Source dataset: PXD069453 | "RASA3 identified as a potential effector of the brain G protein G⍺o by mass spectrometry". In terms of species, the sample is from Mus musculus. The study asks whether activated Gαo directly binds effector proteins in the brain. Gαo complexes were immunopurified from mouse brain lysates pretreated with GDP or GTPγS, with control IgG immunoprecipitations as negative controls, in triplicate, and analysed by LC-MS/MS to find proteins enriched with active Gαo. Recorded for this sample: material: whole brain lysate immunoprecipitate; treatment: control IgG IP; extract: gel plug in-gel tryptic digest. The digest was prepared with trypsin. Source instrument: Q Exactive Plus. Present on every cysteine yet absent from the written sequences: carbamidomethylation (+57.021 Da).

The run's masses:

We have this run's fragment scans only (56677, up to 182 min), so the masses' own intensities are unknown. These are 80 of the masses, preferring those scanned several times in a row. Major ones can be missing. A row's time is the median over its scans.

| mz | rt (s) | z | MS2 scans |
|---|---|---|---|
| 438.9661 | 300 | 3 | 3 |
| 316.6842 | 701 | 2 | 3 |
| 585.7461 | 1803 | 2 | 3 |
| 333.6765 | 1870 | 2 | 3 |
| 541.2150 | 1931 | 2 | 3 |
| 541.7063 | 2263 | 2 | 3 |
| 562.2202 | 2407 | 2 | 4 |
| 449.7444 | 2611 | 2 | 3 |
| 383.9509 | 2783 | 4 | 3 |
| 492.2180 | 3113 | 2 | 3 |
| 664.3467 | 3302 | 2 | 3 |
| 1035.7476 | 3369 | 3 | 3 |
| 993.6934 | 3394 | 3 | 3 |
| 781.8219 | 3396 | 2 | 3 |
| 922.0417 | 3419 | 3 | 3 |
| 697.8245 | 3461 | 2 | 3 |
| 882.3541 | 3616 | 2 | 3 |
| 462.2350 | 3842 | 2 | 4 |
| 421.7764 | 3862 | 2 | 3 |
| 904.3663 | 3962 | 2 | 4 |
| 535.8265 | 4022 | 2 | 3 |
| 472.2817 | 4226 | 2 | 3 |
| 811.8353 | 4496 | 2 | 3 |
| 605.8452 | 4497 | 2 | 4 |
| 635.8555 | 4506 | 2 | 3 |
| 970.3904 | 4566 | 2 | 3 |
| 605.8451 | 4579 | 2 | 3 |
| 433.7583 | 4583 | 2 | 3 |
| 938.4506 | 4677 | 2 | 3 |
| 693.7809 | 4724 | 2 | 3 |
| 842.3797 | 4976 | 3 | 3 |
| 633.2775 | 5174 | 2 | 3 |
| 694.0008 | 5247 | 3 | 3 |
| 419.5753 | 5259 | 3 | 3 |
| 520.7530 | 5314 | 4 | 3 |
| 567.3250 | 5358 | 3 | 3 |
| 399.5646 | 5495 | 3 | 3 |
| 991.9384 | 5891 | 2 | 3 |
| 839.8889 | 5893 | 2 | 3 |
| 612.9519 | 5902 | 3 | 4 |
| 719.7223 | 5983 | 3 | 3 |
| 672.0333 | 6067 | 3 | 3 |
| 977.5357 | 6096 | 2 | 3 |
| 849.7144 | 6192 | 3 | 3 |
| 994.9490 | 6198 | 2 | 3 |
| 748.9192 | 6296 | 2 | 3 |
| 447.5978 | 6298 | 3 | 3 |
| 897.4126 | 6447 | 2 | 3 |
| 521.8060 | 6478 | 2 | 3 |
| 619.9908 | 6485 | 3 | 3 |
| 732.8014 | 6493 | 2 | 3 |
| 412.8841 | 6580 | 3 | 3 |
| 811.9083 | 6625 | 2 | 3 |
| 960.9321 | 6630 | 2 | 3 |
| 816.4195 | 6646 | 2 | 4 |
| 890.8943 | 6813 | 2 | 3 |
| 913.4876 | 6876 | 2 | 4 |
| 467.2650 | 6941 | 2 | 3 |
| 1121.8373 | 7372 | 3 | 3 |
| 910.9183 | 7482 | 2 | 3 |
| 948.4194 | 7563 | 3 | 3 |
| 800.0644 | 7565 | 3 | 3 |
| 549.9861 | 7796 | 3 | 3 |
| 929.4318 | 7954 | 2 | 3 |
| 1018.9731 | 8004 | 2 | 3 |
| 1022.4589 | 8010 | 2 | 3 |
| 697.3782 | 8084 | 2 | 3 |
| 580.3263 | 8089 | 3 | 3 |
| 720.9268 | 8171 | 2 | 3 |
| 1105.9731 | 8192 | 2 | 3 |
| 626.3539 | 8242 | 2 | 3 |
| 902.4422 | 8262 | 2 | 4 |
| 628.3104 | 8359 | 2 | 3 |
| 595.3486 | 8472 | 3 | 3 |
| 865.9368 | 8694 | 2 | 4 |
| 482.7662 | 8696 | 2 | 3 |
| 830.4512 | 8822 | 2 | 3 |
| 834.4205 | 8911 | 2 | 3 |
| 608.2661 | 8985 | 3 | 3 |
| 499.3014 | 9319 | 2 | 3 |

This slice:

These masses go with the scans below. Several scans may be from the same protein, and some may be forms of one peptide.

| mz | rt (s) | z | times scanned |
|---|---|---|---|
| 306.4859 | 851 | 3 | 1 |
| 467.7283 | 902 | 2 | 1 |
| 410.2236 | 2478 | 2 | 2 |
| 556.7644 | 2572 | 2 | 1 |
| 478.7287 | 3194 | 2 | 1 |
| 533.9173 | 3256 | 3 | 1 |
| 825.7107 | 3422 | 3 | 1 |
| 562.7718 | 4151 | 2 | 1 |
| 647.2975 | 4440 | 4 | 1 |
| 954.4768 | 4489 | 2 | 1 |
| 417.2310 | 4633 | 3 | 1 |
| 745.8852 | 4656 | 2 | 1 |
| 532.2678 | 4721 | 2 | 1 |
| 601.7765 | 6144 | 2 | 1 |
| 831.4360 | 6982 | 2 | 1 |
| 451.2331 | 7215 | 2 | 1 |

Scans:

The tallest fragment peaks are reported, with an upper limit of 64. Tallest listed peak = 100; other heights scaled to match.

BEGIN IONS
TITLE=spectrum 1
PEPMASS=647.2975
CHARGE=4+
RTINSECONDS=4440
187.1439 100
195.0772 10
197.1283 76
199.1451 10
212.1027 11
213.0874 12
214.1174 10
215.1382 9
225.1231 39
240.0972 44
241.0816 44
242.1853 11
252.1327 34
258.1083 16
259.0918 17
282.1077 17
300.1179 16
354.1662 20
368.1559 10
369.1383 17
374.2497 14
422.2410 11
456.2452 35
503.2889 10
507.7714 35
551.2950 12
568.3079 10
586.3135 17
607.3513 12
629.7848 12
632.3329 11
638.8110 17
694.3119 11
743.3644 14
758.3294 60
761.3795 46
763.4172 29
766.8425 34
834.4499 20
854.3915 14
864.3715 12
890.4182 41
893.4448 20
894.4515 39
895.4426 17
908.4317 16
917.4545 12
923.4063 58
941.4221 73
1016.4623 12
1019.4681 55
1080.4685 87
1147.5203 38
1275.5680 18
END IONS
Likeliest peptide: [-17.0265]-QLEEEKNSLQEQQEEEEEARK
Conf.: very high, 99%
Source protein: Myosin-10 (Myh10, Q61879)
Annotation: 374.2497: y3; 503.2889: y4; 632.3329: y5; 761.3795: y6; 890.4182: y7; 1019.4681: y8; 1147.5203: y9; 1275.5680: y10; 766.8425: y12++; 225.1231: b2; 354.1662: b3; 854.3915: b7; 941.4221: b8; 743.3644: y6-H2O; 629.7848: y10-NH3++; 694.3119: y11-NH3++; 758.3294: y12-NH3++; 923.4063: b8-H2O; 197.1283: a2; 240.0972: internal QE-H2O; 241.0816: internal EE-H2O; 258.1083: internal QE; 259.0918: internal EE

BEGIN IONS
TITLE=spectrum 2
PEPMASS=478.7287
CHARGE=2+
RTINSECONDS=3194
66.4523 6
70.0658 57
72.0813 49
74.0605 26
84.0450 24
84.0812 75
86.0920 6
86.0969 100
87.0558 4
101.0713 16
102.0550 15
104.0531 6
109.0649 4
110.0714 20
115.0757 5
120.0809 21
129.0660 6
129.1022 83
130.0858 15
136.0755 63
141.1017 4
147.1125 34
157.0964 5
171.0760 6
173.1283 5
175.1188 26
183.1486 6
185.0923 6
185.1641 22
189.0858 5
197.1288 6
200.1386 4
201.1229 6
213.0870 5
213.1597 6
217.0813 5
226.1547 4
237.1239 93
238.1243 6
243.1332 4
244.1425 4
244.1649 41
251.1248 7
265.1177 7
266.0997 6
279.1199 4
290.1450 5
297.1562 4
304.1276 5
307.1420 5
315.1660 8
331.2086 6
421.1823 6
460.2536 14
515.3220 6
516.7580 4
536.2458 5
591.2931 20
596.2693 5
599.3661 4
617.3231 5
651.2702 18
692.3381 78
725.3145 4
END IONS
Likeliest peptide: TYTMEGVR
Conf.: very high, 99%
Source protein: Kinesin-like protein KIF3B (Kif3b, Q61771)
Annotation: 175.1188: y1; 331.2086: y3; 460.2536: y4; 591.2931: y5; 692.3381: y6; 265.1177: b2; 74.0605: a1; 237.1239: a2; 72.0813: V immonium; 84.0450: E-H2O immonium; 102.0550: E immonium; 104.0531: M immonium; 136.0755: Y immonium

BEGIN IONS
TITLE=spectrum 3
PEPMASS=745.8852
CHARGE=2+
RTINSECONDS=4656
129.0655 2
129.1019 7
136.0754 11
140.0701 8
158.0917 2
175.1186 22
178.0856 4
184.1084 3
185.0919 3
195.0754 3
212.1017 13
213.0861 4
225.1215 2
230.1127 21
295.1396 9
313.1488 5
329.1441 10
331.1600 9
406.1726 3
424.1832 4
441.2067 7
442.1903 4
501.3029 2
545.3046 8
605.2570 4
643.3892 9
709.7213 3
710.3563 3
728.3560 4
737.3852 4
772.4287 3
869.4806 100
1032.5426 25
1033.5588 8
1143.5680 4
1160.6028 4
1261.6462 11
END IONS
Likeliest peptide: QTTQYPEANALVR
Conf.: very high, 99%
Source protein: Complement C1q subcomponent subunit C (C1qc, Q02105)
Annotation: 175.1186: y1; 643.3892: y6; 772.4287: y7; 869.4806: y8; 1032.5426: y9; 1160.6028: y10; 1261.6462: y11; 230.1127: b2; 331.1600: b3; 158.0917: y1-NH3; 1143.5680: y10-NH3; 212.1017: b2-H2O; 213.0861: b2-NH3; 313.1488: b3-H2O; 441.2067: b4-H2O; 442.1903: b4-NH3; 605.2570: b5-NH3; 136.0754: Y immonium

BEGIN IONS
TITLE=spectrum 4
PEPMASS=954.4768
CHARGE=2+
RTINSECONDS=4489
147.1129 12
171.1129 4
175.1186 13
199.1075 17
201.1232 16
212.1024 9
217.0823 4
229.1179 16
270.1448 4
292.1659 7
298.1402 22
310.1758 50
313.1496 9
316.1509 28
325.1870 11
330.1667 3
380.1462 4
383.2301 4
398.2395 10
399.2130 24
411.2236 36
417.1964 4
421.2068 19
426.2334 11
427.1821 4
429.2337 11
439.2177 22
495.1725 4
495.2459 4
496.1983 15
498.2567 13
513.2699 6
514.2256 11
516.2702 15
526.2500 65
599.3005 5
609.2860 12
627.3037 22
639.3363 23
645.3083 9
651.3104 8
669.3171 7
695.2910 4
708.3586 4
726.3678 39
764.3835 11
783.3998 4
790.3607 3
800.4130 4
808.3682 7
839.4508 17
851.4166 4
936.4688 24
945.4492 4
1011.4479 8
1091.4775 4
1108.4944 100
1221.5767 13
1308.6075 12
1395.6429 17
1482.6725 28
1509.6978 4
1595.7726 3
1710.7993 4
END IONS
Likeliest peptide: unidentified

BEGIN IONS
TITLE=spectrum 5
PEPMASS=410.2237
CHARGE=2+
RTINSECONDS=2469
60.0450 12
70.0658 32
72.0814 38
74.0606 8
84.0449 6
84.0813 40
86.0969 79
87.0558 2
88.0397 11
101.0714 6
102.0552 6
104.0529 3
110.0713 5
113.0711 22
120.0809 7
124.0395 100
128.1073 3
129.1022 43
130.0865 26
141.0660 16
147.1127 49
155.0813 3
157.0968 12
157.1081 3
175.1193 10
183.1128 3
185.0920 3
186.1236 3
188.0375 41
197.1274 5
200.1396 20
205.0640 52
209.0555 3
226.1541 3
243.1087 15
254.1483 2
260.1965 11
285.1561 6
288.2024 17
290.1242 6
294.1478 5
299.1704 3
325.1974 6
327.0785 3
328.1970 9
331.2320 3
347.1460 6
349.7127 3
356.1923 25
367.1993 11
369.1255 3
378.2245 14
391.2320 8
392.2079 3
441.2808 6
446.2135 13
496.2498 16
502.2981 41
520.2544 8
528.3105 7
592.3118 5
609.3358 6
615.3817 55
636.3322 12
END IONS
Likeliest peptide: GM[+15.9949]LGNAIK
Conf.: very high, 99%
Source protein: Phospholipid hydroperoxide glutathione peroxidase GPX4 (Gpx4, O70325)
Annotation: 147.1127: y1; 260.1965: y2; 331.2320: y3; 502.2981: y5; 615.3817: y6; 205.0640: b2; 129.1022: y1-H2O; 130.0865: y1-NH3; 141.0660: b2-CH4SO; 254.1483: b3-CH4SO; 496.2498: b6-CH4SO; 609.3358: b7-CH4SO; 378.2245: prec-CH4SO++; 243.1087: internal GNA; 285.1561: internal LGN; 299.1704: internal NAI; 356.1923: internal LGNA; 84.0813: K-NH3 immonium; 86.0969: L/I immonium; 87.0558: N immonium; 104.0529: M immonium

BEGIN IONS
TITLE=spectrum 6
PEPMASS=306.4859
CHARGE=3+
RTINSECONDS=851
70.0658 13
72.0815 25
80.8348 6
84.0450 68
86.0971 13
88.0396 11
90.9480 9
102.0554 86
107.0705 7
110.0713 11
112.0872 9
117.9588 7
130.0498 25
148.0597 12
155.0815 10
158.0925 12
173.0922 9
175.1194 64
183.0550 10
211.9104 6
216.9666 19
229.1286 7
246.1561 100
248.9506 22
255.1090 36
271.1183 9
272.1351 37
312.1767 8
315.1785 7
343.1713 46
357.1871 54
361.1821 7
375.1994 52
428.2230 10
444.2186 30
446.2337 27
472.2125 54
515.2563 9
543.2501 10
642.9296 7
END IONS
Likeliest peptide: DRAEAEAR
Conf.: very high, 99%
Source protein: Myosin-10 (Myh10, Q61879) (or a close relative)
Annotation: 175.1194: y1; 246.1561: y2; 375.1994: y3; 446.2337: y4; 272.1351: b2; 343.1713: b3; 472.2125: b4; 543.2501: b5; 158.0925: y1-NH3; 229.1286: y2-NH3; 357.1871: y3-H2O; 428.2230: y4-H2O; 255.1090: b2-NH3; 88.0396: a1; 315.1785: a3; 444.2186: a4; 515.2563: a5; 84.0450: E-H2O immonium; 102.0554: E immonium; 112.0872: R-NH3 immonium

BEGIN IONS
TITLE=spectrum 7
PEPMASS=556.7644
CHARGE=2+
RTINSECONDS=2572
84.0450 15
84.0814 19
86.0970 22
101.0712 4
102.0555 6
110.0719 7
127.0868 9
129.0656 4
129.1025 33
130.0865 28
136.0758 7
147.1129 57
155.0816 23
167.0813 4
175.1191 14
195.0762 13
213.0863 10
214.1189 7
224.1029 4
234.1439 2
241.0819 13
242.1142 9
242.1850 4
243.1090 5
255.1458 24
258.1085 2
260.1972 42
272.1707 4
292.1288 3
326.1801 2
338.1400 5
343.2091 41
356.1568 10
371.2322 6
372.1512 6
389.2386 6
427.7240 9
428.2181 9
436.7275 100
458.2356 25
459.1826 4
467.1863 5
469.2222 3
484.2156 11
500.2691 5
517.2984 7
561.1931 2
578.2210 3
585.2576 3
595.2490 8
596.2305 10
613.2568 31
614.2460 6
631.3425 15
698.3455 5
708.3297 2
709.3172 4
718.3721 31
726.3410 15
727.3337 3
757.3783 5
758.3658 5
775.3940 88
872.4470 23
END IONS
Likeliest peptide: [-17.0265]-QEPGSNQEIK
Conf.: very high, 99%
Source protein: Phospholipid hydroperoxide glutathione peroxidase GPX4 (Gpx4, O70325)
Annotation: 147.1129: y1; 260.1972: y2; 389.2386: y3; 517.2984: y4; 631.3425: y5; 718.3721: y6; 775.3940: y7; 872.4470: y8; 436.7275: y8++; 241.0819: b2; 596.2305: b6; 129.1025: y1-H2O; 130.0865: y1-NH3; 242.1850: y2-H2O; 371.2322: y3-H2O; 500.2691: y4-NH3; 757.3783: y7-H2O; 758.3658: y7-NH3; 427.7240: y8-H2O++; 428.2181: y8-NH3++; 578.2210: b6-H2O; 84.0450: a1; 213.0863: a2; 127.0868: internal PG-CO; 155.0816: internal PG; 224.1029: internal PGS-H2O; 242.1142: internal PGS; 243.1090: internal NQ; 258.1085: internal QE; 356.1568: internal PGSN; 372.1512: internal NQE; 459.1826: internal SNQE; 484.2156: internal PGSNQ; 613.2568: internal PGSNQE; 84.0814: K-NH3 immonium; 86.0970: L/I immonium; 101.0712: Q immonium; 102.0555: E immonium

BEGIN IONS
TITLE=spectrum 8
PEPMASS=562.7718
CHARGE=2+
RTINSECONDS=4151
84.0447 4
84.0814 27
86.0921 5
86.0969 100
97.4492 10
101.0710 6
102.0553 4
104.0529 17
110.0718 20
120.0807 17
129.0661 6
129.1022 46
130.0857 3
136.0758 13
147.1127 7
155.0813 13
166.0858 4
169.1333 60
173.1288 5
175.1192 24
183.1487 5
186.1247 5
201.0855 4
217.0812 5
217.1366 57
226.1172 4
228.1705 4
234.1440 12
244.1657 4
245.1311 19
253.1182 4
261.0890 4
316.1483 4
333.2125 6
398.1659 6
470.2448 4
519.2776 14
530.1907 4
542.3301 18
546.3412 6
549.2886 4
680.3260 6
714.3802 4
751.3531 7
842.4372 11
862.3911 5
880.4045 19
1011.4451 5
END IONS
Likeliest peptide: LMEAMSEVKS
Conf.: very high, 99%
Source protein: Vacuolar protein sorting-associated protein 33B (Vps33b, P59016)
Annotation: 234.1440: y2; 333.2125: y3; 549.2886: y5; 680.3260: y6; 880.4045: y8; 1011.4451: y9; 245.1311: b2; 862.3911: y8-H2O; 217.1366: a2; 201.0855: internal EA; 217.0812: internal SE; 228.1705: internal VK; 261.0890: internal ME; 316.1483: internal SEV; 84.0447: E-H2O immonium; 84.0814: K-NH3 immonium; 86.0969: L/I immonium; 102.0553: E immonium; 104.0529: M immonium

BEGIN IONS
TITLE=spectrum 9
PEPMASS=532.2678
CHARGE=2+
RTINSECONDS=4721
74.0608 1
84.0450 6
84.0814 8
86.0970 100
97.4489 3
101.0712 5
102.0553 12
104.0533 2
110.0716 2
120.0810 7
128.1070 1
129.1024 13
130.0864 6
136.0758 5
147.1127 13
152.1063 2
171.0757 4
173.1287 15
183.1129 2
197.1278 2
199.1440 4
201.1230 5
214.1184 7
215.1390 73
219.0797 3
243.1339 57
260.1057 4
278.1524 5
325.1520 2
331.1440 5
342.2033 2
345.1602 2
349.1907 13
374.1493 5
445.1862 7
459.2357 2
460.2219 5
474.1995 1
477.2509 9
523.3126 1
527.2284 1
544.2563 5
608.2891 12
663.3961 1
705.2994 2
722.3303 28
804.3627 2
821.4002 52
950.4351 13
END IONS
Likeliest peptide: LEVNMQAMK
Conf.: very high, 99%
Source protein: Myosin-10 (Myh10, Q61879)
Annotation: 147.1127: y1; 278.1524: y2; 349.1907: y3; 477.2509: y4; 608.2891: y5; 722.3303: y6; 821.4002: y7; 950.4351: y8; 243.1339: b2; 342.2033: b3; 129.1024: y1-H2O; 130.0864: y1-NH3; 459.2357: y4-H2O; 460.2219: y4-NH3; 705.2994: y6-NH3; 215.1390: a2; 214.1184: internal VN; 260.1057: internal MQ; 331.1440: internal MQA; 345.1602: internal VNM; 374.1493: internal NMQ; 445.1862: internal NMQA; 474.1995: internal EVNM; 84.0450: E-H2O immonium; 84.0814: K-NH3 immonium; 86.0970: L/I immonium; 101.0712: Q immonium; 102.0553: E immonium; 104.0533: M immonium

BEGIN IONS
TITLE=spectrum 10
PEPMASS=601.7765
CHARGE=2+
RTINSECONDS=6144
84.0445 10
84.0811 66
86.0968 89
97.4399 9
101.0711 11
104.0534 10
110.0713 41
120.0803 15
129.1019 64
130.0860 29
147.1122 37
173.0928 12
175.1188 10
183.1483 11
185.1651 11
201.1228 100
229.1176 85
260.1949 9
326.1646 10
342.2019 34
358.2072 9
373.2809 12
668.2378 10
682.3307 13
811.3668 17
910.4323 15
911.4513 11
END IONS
Likeliest peptide: no peptide assigned

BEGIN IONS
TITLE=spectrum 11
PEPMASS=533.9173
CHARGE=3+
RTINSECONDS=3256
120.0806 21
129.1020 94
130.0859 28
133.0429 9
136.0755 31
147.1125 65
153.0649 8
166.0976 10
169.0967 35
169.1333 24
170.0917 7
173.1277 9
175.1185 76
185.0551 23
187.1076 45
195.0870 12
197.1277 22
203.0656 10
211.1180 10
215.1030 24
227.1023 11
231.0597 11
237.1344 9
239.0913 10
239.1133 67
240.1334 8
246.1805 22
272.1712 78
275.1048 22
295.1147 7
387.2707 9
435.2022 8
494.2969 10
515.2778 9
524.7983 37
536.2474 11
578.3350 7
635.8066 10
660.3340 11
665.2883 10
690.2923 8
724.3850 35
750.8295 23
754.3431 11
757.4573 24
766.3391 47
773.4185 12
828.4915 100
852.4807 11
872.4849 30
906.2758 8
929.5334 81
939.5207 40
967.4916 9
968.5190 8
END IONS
Likeliest peptide: VDDSSEDKTEFTVK
Conf.: very high, 99%
Source protein: Alanine--tRNA ligase, cytoplasmic (Aars1, Q8BGQ7)
Annotation: 147.1125: y1; 246.1805: y2; 494.2969: y4; 724.3850: y6; 852.4807: y7; 635.8066: y11++; 750.8295: y13++; 215.1030: b2; 129.1020: y1-H2O; 130.0859: y1-NH3; 187.1076: a2; 120.0806: F immonium

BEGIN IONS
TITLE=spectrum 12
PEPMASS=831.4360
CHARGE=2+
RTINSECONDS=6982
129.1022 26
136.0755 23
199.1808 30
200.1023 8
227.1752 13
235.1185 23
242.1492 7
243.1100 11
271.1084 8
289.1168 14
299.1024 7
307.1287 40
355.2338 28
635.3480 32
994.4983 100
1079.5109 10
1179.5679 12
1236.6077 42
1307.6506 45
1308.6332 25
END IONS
Likeliest peptide: ILQAGGQPFDYSPIR
Conf.: high, 90%
Source protein: Period circadian protein homolog 2 (Per2, O54943)
Annotation: 635.3480: y5; 994.4983: y8; 1179.5679: y10; 1236.6077: y11; 1307.6506: y12; 227.1752: b2; 355.2338: b3; 199.1808: a2; 200.1023: internal QA; 242.1492: internal LQ; 243.1100: internal GGQ; 136.0755: Y immonium

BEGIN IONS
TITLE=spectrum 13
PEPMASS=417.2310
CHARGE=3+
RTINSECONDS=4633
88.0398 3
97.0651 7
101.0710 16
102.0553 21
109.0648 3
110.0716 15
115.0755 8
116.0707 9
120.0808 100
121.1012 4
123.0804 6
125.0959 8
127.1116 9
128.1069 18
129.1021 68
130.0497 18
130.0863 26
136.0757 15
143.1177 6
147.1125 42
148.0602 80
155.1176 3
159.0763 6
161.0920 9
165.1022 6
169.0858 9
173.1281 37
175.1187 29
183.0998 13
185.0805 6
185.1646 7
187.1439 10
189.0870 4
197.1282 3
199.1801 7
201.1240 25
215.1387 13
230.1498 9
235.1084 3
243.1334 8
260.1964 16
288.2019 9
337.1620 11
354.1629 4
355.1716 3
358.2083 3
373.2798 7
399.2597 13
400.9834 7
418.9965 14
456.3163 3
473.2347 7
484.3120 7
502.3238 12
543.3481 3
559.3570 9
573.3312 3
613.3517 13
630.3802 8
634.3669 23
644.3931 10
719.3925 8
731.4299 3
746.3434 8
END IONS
Likeliest peptide: TKQDFQELIK
Conf.: very high, 99%
Source protein: Vacuolar protein sorting-associated protein 33B (Vps33b, P59016)
Annotation: 147.1125: y1; 260.1964: y2; 373.2798: y3; 187.1439: y3++; 502.3238: y4; 630.3802: y5; 230.1498: b2; 358.2083: b3; 473.2347: b4; 129.1021: y1-H2O; 130.0863: y1-NH3; 484.3120: y4-H2O; 613.3517: y5-NH3; 88.0398: D immonium; 101.0710: Q immonium; 102.0553: E immonium; 120.0808: F immonium

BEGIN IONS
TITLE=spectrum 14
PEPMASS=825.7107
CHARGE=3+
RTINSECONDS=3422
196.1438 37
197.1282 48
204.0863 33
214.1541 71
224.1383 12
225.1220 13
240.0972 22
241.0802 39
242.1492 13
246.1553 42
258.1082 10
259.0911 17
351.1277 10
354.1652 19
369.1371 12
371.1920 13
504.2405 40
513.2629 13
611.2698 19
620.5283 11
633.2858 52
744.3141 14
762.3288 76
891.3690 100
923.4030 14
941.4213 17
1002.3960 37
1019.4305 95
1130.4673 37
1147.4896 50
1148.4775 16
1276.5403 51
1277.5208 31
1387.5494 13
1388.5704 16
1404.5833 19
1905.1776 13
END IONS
Likeliest peptide: QLEEEKNSLQEQQEEEEEAR
Conf.: very high, 99%
Source protein: Myosin-10 (Myh10, Q61879)
Annotation: 246.1553: y2; 504.2405: y4; 633.2858: y5; 762.3288: y6; 891.3690: y7; 1019.4305: y8; 1147.4896: y9; 1276.5403: y10; 1404.5833: y11; 242.1492: b2; 371.1920: b3; 744.3141: y6-H2O; 1002.3960: y8-NH3; 1130.4673: y9-NH3; 1387.5494: y11-NH3; 224.1383: b2-H2O; 225.1220: b2-NH3; 354.1652: b3-NH3; 611.2698: b5-H2O; 941.4213: b8-NH3; 214.1541: a2; 240.0972: internal QE-H2O; 241.0802: internal EE-H2O; 258.1082: internal QE; 259.0911: internal EE

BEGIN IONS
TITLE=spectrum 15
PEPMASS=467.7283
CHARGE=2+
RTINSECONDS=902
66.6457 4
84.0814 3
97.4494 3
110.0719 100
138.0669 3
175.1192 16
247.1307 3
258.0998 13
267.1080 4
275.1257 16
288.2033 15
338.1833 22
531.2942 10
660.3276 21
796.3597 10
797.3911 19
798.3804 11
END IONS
Likeliest peptide: HHENEIR
Conf.: very high, 99%
Source protein: Period circadian protein homolog 2 (Per2, O54943)
Annotation: 175.1192: y1; 288.2033: y2; 531.2942: y4; 660.3276: y5; 797.3911: y6; 275.1257: b2; 247.1307: a2; 267.1080: internal HE; 110.0719: H immonium

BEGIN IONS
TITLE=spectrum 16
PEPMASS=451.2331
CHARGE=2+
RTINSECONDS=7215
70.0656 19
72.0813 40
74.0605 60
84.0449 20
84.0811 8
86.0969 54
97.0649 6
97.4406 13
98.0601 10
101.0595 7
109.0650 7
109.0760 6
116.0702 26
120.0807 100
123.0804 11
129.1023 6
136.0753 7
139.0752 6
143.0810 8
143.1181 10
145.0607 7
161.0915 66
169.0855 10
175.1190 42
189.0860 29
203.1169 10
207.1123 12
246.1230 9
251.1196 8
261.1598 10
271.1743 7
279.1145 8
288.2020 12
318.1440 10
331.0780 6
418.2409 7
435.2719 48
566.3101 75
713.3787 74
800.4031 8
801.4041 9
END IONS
Likeliest peptide: TSFMFLR
Conf.: very high, 99%
Source protein: [Pyruvate dehydrogenase (acetyl-transferring)] kinase isozyme 1, mitochondrial (Pdk1, Q8BFP9)
Annotation: 175.1190: y1; 288.2020: y2; 435.2719: y3; 566.3101: y4; 713.3787: y5; 800.4031: y6; 189.0860: b2; 271.1743: y2-NH3; 418.2409: y3-NH3; 318.1440: b3-H2O; 74.0605: a1; 161.0915: a2; 251.1196: internal FM-CO; 261.1598: internal FL; 279.1145: internal FM; 86.0969: L/I immonium; 120.0807: F immonium

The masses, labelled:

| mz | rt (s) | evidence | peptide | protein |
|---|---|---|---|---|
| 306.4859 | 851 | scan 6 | DRAEAEAR | Myh10 (or a close relative) |
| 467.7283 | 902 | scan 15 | HHENEIR | Per2 |
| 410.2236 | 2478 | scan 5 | GM[+15.9949]LGNAIK | Gpx4 |
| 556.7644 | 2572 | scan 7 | [-17.0265]-QEPGSNQEIK | Gpx4 |
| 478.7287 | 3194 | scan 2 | TYTMEGVR | Kif3b |
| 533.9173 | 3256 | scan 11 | VDDSSEDKTEFTVK | Aars1 |
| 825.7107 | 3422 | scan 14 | QLEEEKNSLQEQQEEEEEAR | Myh10 |
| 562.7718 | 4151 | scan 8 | LMEAMSEVKS | Vps33b |
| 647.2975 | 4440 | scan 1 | [-17.0265]-QLEEEKNSLQEQQEEEEEARK | Myh10 |
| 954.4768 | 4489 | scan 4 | no label | - |
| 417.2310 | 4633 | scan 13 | TKQDFQELIK | Vps33b |
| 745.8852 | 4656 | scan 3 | QTTQYPEANALVR | C1qc |
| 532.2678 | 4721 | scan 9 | LEVNMQAMK | Myh10 |
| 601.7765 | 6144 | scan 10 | no label | - |
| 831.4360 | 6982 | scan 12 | ILQAGGQPFDYSPIR | Per2 |
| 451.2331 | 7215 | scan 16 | TSFMFLR | Pdk1 |

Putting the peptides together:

- Scans 1, 6, 9 and 14: 4 peptides of Myosin-10 (Myh10, Q61879). These scans cover residues 1340-1360, 1472-1479 and 1565-1573 of its 1976 residues. 1 of the peptides could also come from a close relative.
- Scans 5 and 7: 2 peptides of Phospholipid hydroperoxide glutathione peroxidase GPX4 (Gpx4, O70325). These scans cover residues 108-117 and 155-162 of its 197 residues.
- Scans 8 and 13: 2 peptides of Vacuolar protein sorting-associated protein 33B (Vps33b, P59016). These scans cover residues 356-365 and 608-617 of its 617 residues.
- Scans 12 and 15: 2 peptides of Period circadian protein homolog 2 (Per2, O54943). These scans cover residues 277-283 and 383-397 of its 1257 residues.